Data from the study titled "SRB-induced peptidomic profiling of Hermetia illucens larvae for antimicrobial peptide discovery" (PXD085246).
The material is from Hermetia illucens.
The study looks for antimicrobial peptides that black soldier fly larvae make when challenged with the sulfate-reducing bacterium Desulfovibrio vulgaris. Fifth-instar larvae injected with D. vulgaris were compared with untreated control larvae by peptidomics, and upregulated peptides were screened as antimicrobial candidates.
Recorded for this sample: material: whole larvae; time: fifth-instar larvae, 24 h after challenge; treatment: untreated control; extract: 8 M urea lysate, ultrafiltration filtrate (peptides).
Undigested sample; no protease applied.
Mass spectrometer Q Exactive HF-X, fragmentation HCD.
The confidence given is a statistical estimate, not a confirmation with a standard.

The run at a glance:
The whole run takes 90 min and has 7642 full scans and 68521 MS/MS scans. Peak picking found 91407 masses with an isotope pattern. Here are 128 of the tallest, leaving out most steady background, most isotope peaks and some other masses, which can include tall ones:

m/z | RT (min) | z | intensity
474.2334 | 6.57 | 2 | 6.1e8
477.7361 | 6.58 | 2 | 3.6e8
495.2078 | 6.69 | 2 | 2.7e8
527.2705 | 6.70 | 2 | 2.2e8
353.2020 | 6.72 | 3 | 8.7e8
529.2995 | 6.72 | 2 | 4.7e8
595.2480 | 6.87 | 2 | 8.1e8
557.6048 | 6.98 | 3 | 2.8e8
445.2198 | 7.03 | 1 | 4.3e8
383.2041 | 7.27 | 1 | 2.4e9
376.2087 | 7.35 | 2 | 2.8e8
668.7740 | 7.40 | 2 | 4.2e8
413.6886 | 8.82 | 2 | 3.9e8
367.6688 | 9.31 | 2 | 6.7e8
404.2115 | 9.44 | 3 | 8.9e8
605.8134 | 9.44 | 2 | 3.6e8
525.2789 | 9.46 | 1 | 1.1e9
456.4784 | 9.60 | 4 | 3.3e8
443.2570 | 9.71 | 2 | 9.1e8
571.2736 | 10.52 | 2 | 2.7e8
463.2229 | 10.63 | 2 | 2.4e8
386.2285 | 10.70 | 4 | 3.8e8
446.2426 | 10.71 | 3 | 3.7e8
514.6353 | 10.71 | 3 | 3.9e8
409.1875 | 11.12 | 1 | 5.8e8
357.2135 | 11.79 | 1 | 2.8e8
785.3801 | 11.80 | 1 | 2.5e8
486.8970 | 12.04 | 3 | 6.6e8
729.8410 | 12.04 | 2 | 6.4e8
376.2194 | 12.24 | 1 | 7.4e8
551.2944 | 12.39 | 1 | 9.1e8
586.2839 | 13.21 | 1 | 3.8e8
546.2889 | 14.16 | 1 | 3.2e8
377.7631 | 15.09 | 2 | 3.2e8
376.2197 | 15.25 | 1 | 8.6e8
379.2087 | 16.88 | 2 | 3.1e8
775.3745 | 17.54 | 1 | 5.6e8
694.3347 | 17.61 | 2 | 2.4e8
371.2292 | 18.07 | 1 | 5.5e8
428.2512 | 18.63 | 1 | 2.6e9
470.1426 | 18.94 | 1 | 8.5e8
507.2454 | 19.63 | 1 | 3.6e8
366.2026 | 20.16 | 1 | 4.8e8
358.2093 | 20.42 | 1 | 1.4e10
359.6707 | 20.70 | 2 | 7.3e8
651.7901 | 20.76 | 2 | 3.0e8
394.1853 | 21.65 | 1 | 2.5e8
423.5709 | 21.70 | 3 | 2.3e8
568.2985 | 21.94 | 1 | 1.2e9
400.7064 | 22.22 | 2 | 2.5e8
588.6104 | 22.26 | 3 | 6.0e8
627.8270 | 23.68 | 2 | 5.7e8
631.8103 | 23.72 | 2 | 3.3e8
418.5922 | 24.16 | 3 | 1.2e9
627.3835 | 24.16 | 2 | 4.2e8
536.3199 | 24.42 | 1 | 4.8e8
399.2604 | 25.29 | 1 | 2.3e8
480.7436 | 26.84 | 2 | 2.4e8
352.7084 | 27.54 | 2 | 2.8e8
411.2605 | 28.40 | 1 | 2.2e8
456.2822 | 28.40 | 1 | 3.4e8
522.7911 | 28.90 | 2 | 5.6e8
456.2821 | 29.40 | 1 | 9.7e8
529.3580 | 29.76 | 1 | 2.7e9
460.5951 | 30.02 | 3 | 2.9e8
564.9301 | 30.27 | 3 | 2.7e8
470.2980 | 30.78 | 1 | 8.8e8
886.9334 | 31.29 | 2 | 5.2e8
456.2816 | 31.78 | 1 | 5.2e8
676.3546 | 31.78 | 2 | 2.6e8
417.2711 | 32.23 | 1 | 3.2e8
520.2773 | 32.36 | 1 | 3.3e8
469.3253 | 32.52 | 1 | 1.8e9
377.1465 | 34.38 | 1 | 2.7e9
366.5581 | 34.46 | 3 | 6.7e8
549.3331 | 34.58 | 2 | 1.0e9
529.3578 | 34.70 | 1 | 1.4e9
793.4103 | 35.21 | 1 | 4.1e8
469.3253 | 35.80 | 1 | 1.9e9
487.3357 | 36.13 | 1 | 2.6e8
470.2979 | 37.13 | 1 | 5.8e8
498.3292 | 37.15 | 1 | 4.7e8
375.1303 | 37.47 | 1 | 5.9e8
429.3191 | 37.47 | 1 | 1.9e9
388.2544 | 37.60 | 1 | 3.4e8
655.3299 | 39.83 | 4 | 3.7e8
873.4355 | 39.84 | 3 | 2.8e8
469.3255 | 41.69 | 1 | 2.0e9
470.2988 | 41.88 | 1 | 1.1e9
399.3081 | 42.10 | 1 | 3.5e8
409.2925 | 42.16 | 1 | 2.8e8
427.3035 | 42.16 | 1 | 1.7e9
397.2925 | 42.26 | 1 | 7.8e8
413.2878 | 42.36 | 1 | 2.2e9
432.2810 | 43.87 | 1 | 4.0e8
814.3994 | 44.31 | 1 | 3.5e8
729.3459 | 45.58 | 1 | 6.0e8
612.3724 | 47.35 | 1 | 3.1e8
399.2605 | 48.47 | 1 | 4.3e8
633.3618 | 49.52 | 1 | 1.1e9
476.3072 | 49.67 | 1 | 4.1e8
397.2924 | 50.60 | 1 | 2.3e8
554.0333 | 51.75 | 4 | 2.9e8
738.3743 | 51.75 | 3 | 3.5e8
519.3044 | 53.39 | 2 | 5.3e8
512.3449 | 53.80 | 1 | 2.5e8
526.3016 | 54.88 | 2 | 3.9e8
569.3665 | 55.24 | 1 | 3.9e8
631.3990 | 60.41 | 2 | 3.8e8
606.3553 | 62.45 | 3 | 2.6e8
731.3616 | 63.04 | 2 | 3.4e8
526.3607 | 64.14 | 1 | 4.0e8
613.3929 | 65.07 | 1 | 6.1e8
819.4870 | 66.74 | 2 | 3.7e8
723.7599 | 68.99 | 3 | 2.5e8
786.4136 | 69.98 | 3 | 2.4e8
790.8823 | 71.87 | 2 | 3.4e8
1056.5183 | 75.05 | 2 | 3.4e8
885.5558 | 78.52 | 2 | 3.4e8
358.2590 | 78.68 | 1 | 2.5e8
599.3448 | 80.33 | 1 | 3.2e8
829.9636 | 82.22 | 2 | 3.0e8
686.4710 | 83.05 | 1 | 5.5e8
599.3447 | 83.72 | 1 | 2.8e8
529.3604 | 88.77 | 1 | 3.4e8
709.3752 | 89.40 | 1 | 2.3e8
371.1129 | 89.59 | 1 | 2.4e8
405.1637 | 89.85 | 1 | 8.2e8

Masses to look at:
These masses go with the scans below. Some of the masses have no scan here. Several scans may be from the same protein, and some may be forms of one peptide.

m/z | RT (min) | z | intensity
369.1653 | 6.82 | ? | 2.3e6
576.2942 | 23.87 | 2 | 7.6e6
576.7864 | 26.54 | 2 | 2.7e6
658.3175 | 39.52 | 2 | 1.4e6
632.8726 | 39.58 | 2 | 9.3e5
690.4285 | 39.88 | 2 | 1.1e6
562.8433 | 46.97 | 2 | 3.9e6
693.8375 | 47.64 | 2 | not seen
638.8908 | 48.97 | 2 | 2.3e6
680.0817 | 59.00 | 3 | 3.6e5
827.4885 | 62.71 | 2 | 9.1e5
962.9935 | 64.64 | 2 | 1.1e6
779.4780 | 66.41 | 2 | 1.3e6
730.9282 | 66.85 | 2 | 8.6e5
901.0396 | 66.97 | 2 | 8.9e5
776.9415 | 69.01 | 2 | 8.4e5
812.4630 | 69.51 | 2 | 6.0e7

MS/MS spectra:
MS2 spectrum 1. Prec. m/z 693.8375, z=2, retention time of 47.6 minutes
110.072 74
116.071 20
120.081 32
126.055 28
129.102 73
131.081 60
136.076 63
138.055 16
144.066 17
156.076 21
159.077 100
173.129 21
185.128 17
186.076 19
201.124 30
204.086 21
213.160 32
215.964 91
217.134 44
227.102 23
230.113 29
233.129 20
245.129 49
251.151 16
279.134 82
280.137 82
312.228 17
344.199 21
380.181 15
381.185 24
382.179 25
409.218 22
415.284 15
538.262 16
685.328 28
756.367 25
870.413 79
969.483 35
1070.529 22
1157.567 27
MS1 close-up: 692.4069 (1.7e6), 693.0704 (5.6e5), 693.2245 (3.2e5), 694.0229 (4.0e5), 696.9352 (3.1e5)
Best candidate: SAASTVNAFERYA - secure, 99%
Protein: Calphotin-like (HERILL_LOCUS5707, A0A7R8UL47)
What each peak is: 159.077 b_2; 870.413 y_7; 136.076 Y immonium; 131.081 a_2; 969.483 y_8; 120.081 F immonium; 230.113 b_3; 685.328 y_5; 1157.567 y_10; 756.367 y_6; 1070.529 y_9; 409.218 y_3; 538.262 y_4

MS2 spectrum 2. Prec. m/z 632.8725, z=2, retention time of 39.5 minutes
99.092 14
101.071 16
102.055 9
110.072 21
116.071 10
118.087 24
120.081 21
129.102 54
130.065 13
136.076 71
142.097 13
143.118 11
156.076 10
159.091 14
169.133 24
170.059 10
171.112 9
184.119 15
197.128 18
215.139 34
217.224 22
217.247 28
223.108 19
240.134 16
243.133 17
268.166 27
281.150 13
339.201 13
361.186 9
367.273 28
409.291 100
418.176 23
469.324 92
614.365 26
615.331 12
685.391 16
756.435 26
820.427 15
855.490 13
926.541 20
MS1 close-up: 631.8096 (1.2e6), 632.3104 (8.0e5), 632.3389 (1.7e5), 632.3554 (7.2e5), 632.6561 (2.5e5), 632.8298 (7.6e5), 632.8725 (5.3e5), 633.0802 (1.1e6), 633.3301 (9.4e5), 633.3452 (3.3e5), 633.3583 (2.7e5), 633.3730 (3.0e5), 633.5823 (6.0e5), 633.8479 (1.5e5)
Best candidate: AAPVAVAAPAVRTA - probable, 90%
Protein: Calphotin-like (HERILL_LOCUS5707, A0A7R8UL47)
What each peak is: 756.435 y_8; 614.365 y_6; 926.541 y_10; 685.391 y_7; 240.134 b_3; 855.490 y_9; 339.201 b_4

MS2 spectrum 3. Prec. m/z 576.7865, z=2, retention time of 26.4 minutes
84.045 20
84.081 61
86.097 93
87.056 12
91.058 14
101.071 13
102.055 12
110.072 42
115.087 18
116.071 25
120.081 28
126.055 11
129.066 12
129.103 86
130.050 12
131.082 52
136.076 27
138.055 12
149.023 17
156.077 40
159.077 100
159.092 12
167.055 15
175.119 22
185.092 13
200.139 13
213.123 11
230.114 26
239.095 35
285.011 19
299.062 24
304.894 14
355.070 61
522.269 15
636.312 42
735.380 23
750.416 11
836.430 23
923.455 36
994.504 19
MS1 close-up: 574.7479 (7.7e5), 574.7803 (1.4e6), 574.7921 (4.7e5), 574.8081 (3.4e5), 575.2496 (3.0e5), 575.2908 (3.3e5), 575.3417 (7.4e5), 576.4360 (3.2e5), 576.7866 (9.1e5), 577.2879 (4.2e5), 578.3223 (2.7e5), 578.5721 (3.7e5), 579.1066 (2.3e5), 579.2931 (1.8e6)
Relative to scan 1, the neutral mass is about 234.10 Da lighter. Shared peaks include that scan's b_2 and b_3. Shifted by that mass: scan 1's y_3 to 175.119 (y_1 here), y_6 to 522.269 (y_4 here), y_7 to 636.312 (y_5 here), y_8 to 735.380 (y_6 here), y_9 to 836.430 (y_7 here).
Best candidate: SAASTVNAFER - secure, 99%
Protein: Calphotin-like (HERILL_LOCUS5707, A0A7R8UL47)
What each peak is: 159.077 b_2; 131.082 a_2; 636.312 y_5; 923.455 y_8; 120.081 F immonium; 230.114 b_3; 735.380 y_6; 836.430 y_7; 175.119 y_1; 84.045 E-H2O immonium; 994.504 y_9; 522.269 y_4; 87.056 N immonium; 102.055 E immonium

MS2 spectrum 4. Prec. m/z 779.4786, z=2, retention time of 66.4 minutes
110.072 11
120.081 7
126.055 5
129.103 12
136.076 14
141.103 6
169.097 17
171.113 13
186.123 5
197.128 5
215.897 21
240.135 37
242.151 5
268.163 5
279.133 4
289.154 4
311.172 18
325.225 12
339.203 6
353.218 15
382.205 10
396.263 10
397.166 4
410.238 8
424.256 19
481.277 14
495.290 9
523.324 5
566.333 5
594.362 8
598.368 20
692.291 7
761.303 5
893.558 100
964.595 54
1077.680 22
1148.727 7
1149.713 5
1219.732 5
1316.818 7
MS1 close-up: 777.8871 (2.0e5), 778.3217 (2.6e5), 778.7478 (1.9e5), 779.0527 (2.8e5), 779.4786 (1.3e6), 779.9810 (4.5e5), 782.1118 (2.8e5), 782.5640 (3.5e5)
Best candidate: VAAPAAIAPVVPAARLA - secure, 99%
Protein: Calphotin-like (HERILL_LOCUS5707, A0A7R8UL47)
What each peak is: 893.558 y_9; 964.595 y_10; 240.135 int. AAP; 1077.680 y_11; 598.368 y_6; 424.256 int. PAAIA; 311.172 int. AAPA; 169.097 int. AP; 353.218 int. PAAI; 481.277 b_6; 171.113 b_2; 594.362 b_7; 410.238 b_5; 1148.727 y_12; 1316.818 y_14; 339.203 b_4; 141.103 int. AP-CO; 197.128 int. PV; 242.151 b_3

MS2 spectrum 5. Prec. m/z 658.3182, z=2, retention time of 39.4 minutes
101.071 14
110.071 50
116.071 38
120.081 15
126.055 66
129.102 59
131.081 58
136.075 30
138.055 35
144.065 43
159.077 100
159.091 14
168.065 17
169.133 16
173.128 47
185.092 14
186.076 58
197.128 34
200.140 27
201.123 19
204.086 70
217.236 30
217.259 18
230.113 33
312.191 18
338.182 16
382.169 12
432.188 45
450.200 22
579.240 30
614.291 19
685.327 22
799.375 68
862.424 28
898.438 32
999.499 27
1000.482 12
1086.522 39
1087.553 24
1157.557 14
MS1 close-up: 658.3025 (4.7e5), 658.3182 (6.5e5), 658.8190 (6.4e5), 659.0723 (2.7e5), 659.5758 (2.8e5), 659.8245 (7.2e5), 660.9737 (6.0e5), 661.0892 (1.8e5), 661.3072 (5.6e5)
Relative to scan 1, the neutral mass is about 71.04 Da lighter. Recurring here: scan 1's b_2 and b_3. Moved by the same mass: that scan's y_3 to 338.182 (y_2 here), y_5 to 614.291 (y_4 here), y_6 to 685.327 (y_5 here), y_7 to 799.375 (y_6 here), y_8 to 898.438 (y_7 here).
Best candidate: SAASTVNAFERY - secure, 99%
Protein: Calphotin-like (HERILL_LOCUS5707, A0A7R8UL47)
What each peak is: 159.077 b_2; 799.375 y_6; 131.081 a_2; 1086.522 y_9; 230.113 b_3; 898.438 y_7; 136.075 Y immonium; 999.499 y_8; 685.327 y_5; 450.200 y_3-NH3; 614.291 y_4; 338.182 y_2; 120.081 F immonium; 1157.557 y_10

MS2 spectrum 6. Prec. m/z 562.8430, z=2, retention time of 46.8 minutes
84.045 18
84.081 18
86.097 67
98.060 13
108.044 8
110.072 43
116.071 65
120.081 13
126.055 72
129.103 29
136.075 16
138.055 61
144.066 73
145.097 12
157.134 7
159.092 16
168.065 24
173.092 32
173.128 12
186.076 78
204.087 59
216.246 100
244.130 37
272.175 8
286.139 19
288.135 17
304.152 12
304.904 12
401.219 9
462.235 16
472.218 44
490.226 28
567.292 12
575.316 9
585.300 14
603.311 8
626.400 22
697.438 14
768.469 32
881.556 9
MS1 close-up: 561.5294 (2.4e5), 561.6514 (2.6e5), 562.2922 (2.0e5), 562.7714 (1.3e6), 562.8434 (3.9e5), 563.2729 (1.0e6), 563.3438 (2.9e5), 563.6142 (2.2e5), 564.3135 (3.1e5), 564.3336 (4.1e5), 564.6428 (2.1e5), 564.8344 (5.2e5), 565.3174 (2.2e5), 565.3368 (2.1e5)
Best candidate: TAAIAAPIAAVR - probable, 90%
Protein: Calphotin-like (HERILL_LOCUS5707, A0A7R8UL47)
What each peak is: 86.097 L/I immonium; 244.130 b_3; 173.092 b_2; 768.469 y_8; 626.400 y_6; 697.438 y_7; 145.097 a_2; 881.556 y_9

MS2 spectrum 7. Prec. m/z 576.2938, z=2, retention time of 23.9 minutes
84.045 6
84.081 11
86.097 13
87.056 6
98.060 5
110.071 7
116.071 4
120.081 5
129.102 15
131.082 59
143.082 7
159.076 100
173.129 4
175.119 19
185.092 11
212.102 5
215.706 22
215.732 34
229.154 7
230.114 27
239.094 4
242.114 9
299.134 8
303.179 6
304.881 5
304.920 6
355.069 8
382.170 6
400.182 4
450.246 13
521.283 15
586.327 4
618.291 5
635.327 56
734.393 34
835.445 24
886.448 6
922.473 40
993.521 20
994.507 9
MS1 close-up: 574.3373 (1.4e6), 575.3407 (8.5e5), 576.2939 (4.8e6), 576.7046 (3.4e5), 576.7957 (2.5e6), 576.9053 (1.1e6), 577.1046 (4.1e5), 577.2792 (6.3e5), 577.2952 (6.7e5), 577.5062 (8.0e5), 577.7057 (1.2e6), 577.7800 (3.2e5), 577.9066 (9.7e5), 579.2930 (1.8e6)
Best candidate: SAASTVNAFQR - secure, 99%
Protein: Calphotin-like (HERILL_LOCUS5707, A0A7R8UL47)
What each peak is: 159.076 b_2; 131.082 a_2; 635.327 y_5; 922.473 y_8; 734.393 y_6; 230.114 b_3; 835.445 y_7; 993.521 y_9; 175.119 y_1; 521.283 y_4; 450.246 y_3; 299.134 b_4-H2O; 143.082 int. AA; 303.179 y_2; 87.056 N immonium; 84.045 Q-NH3 immonium; 120.081 F immonium; 212.102 b_3-H2O; 400.182 b_5-H2O

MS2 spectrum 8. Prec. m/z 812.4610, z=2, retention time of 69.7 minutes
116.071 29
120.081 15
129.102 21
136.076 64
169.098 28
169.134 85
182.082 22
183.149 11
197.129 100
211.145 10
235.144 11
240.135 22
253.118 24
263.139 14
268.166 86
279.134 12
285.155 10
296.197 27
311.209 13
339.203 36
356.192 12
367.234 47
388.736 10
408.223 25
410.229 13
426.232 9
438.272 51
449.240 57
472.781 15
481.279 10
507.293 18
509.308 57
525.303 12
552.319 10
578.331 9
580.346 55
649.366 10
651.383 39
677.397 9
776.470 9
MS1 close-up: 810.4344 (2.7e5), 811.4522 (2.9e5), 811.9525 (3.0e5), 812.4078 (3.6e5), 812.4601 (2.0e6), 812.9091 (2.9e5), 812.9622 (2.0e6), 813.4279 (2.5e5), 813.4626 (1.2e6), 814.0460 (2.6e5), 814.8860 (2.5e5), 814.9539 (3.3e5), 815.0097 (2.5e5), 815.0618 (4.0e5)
Best candidate: AAPVVAAAPAVVSAPVAY - secure, 99%
Protein: Calphotin-like (HERILL_LOCUS5707, A0A7R8UL47)
What each peak is: 268.166 int. APV; 136.076 Y immonium; 449.240 y_4; 509.308 b_6; 580.346 b_7; 438.272 b_5; 367.234 int. APVV; 651.383 b_8; 339.203 b_4; 296.197 int. PVV; 253.118 y_2; 240.135 b_3; 182.082 y_1; 311.209 a_4; 525.303 int. PAVVSA

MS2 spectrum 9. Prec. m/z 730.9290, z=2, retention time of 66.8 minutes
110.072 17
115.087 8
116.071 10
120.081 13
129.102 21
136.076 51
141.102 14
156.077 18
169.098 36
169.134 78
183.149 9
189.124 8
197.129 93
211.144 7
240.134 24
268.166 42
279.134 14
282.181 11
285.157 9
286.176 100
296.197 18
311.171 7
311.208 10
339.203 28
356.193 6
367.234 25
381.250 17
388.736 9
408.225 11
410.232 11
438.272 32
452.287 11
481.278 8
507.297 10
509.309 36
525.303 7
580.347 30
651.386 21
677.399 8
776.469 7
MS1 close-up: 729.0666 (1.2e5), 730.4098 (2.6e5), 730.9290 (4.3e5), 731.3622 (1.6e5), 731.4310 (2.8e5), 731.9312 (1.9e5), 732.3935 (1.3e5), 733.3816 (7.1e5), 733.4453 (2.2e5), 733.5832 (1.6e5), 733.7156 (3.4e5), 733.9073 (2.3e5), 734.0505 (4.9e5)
Relative to scan 8, this peptide measures about 163.06 Da lighter. The peaks in common include that scan's b_3, b_4, b_5, b_6, b_7 and b_8. Shifted by that mass: that scan's y_4 to 286.176 (y_3 here).
Best candidate: AAPVVAAAPAVVSAPVA - secure, 99%
Protein: Calphotin-like (HERILL_LOCUS5707, A0A7R8UL47)
What each peak is: 286.176 y_3; 268.166 y_3-H2O; 509.309 b_6; 438.272 b_5; 580.347 b_7; 339.203 b_4; 367.234 int. APVV; 240.134 b_3; 651.386 b_8; 296.197 int. PVV; 311.208 a_4; 115.087 a_2; 189.124 y_2; 311.171 int. AAAP; 525.303 y_6-H2O

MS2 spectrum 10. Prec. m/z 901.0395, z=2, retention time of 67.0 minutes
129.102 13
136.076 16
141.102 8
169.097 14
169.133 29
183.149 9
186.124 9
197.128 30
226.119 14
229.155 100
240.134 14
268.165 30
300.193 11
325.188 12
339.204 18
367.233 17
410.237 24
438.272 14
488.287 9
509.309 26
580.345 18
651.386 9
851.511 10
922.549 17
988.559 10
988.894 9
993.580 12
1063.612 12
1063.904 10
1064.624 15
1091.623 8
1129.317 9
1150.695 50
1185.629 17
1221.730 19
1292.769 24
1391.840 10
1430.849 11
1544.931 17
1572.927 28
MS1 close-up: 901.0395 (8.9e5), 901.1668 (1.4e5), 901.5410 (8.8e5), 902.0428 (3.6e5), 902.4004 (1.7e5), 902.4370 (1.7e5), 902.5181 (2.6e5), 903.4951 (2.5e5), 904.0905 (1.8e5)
Compared with scan 2, this peptide measures about 536.33 Da heavier. The peaks in common include that scan's b_3 and b_4. Shifted by that mass: that scan's y_6 to 1150.695 (y_12 here), y_7 to 1221.730 (y_13 here), y_8 to 1292.769 (y_14 here), y_9 to 1391.840 (y_15 here).
Best candidate: AAPVAVAAPAVRTAAIAAPI - probable, 90%
Protein: Calphotin-like (HERILL_LOCUS5707, A0A7R8UL47)
What each peak is: 229.155 y_2; 1150.695 y_12; 268.165 int. APV; 197.128 int. PV; 169.133 int. PV-CO; 1572.927 b_18; 509.309 b_6; 410.237 b_5; 1292.769 y_14; 1221.730 y_13; 339.204 b_4; 580.345 b_7; 1544.931 a_18; 367.233 int. PVAV; 169.097 int. AP; 240.134 b_3; 438.272 int. PVAVA; 300.193 y_3; 1430.849 b_16; 1391.840 y_15; 651.386 b_8; 141.102 int. AP-CO

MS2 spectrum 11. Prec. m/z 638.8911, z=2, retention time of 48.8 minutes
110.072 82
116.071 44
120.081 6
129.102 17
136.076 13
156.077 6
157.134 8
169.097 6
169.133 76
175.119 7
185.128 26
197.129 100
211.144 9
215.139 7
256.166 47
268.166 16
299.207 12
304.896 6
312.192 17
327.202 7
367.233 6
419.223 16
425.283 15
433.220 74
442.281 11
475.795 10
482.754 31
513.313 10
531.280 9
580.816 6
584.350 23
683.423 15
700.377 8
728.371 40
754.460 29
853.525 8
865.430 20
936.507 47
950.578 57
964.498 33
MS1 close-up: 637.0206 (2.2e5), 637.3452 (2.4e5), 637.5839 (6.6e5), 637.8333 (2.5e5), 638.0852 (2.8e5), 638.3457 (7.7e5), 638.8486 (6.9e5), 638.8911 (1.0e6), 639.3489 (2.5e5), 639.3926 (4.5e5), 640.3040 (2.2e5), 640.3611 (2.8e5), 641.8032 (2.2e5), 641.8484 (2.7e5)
Best candidate: LAAAPVAVAAPAVR - secure, 99%
Protein: Calphotin-like (HERILL_LOCUS5707, A0A7R8UL47)
What each peak is: 950.578 y_10; 256.166 b_3; 754.460 y_8; 185.128 b_2; 584.350 y_6; 268.166 int. APV; 683.423 y_7; 299.207 a_4; 442.281 y_4; 513.313 y_5; 475.795 y_10(2+); 157.134 a_2; 853.525 y_9; 175.119 y_1; 327.202 b_4; 367.233 int. PVAV

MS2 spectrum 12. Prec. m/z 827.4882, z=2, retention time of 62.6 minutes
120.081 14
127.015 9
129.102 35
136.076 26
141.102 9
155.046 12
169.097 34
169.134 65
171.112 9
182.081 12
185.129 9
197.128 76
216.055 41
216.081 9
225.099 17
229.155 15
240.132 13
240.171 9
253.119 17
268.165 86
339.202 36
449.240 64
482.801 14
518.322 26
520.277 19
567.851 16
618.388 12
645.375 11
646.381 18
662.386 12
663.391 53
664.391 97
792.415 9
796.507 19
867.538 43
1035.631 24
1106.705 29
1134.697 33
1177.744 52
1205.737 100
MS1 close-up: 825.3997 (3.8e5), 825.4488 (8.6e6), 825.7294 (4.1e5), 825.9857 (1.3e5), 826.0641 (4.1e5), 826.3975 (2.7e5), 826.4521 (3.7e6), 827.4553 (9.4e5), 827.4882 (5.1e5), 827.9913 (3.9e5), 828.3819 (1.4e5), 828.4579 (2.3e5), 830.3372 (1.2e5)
Best candidate: IAAVRTAIAPAVAPVAY - secure, 99%
Protein: Calphotin-like (HERILL_LOCUS5707, A0A7R8UL47)
What each peak is: 1205.737 b_13; 268.165 int. PAV; 449.240 y_4; 1177.744 a_13; 867.538 b_9; 339.202 int. APAV; 1134.697 b_12; 1106.705 a_12; 518.322 b_11(2+); 136.076 Y immonium; 1035.631 b_11; 796.507 b_8; 520.277 y_5; 253.119 y_2; 567.851 b_12(2+); 482.801 b_10(2+); 240.132 int. APA; 182.081 y_1; 185.129 b_2

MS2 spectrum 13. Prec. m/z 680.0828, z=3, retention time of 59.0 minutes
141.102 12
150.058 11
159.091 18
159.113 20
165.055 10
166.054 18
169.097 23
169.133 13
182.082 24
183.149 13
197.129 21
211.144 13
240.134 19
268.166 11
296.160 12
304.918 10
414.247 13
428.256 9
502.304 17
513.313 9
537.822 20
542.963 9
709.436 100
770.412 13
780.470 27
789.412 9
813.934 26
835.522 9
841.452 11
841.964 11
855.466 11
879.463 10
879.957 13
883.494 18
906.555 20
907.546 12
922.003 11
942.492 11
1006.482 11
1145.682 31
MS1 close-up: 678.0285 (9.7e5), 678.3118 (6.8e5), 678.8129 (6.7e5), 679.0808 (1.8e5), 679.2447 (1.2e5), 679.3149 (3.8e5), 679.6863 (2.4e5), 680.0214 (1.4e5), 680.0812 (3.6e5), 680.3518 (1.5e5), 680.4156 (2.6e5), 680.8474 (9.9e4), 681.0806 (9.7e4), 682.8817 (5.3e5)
Best candidate: APVVAARVAAPAAIAPVVPAAR - secure, 99%
Protein: Calphotin-like (HERILL_LOCUS5707, A0A7R8UL47)
What each peak is: 709.436 y_7; 1145.682 b_13; 780.470 y_8; 169.097 b_2; 197.129 int. PV; 906.555 b_10; 537.822 b_12(2+); 240.134 int. AAP; 502.304 b_11(2+); 169.133 int. PV-CO; 414.247 y_4; 141.102 a_2; 268.166 b_3; 513.313 y_5; 835.522 b_9

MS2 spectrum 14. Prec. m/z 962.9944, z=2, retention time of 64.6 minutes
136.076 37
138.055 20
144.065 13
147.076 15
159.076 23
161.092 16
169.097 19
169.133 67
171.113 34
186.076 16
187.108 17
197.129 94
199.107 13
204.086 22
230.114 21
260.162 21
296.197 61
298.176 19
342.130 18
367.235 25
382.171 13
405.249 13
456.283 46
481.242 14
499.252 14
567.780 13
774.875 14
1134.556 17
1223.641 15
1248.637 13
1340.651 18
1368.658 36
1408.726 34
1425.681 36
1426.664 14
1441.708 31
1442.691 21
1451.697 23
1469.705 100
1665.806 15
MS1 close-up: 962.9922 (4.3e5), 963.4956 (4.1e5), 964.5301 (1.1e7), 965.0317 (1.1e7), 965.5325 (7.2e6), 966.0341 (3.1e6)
Against scan 1, this peptide measures about 538.31 Da heavier. Recurring here: scan 1's b_2 and b_3. Shifted by that mass: scan 1's y_5 to 1223.641 (y_11 here), y_7 to 1408.726 (y_13 here).
Best candidate: SAASTVNAFERYATPVVAA - secure, 99%
Protein: Calphotin-like (HERILL_LOCUS5707, A0A7R8UL47)
What each peak is: 1469.705 b_14; 197.129 int. PV; 169.133 int. PV-CO; 296.197 int. PVV; 456.283 y_5; 136.076 Y immonium; 1368.658 b_13; 171.113 int. VA; 1408.726 y_13; 1441.708 a_14; 367.235 int. PVVA; 159.076 b_2; 1451.697 b_14-H2O; 230.114 b_3; 260.162 y_3; 298.176 int. TPV; 1134.556 b_11; 161.092 y_2; 1223.641 y_11; 1665.806 b_16; 774.875 b_15-H2O(2+); 499.252 b_6-H2O; 567.780 b_11(2+); 199.107 int. TP

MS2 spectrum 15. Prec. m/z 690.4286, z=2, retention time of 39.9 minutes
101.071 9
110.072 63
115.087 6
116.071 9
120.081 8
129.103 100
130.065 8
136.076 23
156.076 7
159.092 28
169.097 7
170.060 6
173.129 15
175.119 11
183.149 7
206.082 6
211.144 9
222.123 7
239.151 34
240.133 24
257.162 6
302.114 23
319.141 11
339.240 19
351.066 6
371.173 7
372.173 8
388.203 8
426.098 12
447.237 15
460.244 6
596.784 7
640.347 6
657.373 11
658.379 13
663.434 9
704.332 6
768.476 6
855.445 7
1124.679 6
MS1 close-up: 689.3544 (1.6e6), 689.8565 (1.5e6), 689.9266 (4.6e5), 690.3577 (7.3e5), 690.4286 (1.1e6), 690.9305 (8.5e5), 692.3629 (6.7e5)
Best candidate: VRTAAIAAPIAAVR - uncertain, 60%
Protein: Calphotin-like (HERILL_LOCUS5707, A0A7R8UL47), if the peptide is right
What each peak is: 239.151 b_2-NH3; 175.119 y_1; 257.162 y_2-NH3; 1124.679 y_12; 768.476 y_8

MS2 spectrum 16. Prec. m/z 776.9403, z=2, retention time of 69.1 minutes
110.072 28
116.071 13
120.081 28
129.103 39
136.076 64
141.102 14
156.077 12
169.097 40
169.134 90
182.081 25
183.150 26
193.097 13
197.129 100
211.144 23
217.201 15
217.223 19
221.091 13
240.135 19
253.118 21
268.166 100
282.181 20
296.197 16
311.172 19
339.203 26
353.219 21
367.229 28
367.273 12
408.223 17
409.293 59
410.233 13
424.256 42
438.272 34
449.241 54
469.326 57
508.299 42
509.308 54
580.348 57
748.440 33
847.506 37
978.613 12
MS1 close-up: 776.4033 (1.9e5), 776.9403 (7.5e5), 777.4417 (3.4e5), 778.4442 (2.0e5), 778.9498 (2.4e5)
Compared with scan 8, the neutral mass is about 71.04 Da lighter. Recurring here: that scan's y_1, y_2 and y_4. Shifted by that mass: scan 8's b_3 to 169.097 (b_2 here), b_4 to 268.166 (b_3 here), b_5 to 367.229 (b_4 here), b_6 to 438.272 (b_5 here), b_7 to 509.308 (b_6 here).
Best candidate: APVVAAAPAVVSAPVAY - secure, 99%
Protein: Calphotin-like (HERILL_LOCUS5707, A0A7R8UL47)
What each peak is: 268.166 b_3; 197.129 int. PV; 169.134 int. PV-CO; 136.076 Y immonium; 580.348 b_7; 449.241 y_4; 509.308 b_6; 169.097 b_2; 847.506 b_10; 438.272 b_5; 748.440 b_9; 367.229 b_4; 339.203 int. APAV; 182.081 y_1; 253.118 y_2; 240.135 int. AAP; 311.172 int. AAAP; 296.197 int. PVV; 141.102 a_2

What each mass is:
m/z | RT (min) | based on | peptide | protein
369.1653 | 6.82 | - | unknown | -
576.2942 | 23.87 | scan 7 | SAASTVNAFQR | Calphotin-like (A0A7R8UL47)
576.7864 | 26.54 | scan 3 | SAASTVNAFER | Calphotin-like (A0A7R8UL47)
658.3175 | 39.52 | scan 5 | SAASTVNAFERY | Calphotin-like (A0A7R8UL47)
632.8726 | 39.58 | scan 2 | AAPVAVAAPAVRTA | Calphotin-like (A0A7R8UL47)
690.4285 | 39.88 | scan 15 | VRTAAIAAPIAAVR (uncertain) | Calphotin-like (A0A7R8UL47), if the peptide is right
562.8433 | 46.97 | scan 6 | TAAIAAPIAAVR | Calphotin-like (A0A7R8UL47)
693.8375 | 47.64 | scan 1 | SAASTVNAFERYA | Calphotin-like (A0A7R8UL47)
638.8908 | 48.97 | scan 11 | LAAAPVAVAAPAVR | Calphotin-like (A0A7R8UL47)
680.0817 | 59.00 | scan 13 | APVVAARVAAPAAIAPVVPAAR | Calphotin-like (A0A7R8UL47)
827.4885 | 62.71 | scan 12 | IAAVRTAIAPAVAPVAY | Calphotin-like (A0A7R8UL47)
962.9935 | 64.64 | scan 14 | SAASTVNAFERYATPVVAA | Calphotin-like (A0A7R8UL47)
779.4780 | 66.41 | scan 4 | VAAPAAIAPVVPAARLA | Calphotin-like (A0A7R8UL47)
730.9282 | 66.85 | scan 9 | AAPVVAAAPAVVSAPVA | Calphotin-like (A0A7R8UL47)
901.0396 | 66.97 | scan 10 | AAPVAVAAPAVRTAAIAAPI | Calphotin-like (A0A7R8UL47)
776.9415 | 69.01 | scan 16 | APVVAAAPAVVSAPVAY | Calphotin-like (A0A7R8UL47)
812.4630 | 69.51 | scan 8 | AAPVVAAAPAVVSAPVAY | Calphotin-like (A0A7R8UL47)

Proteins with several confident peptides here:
- Scans 1, 2, 3, 4, 5, 6, 7, 8, 9, 10, 11, 12, 13, 14 and 16: 15 peptides of Calphotin-like (HERILL_LOCUS5707, A0A7R8UL47). These scans cover residues 100-110, 112-148 and 155-214 of its 387 residues. Scan 15 may belong here too.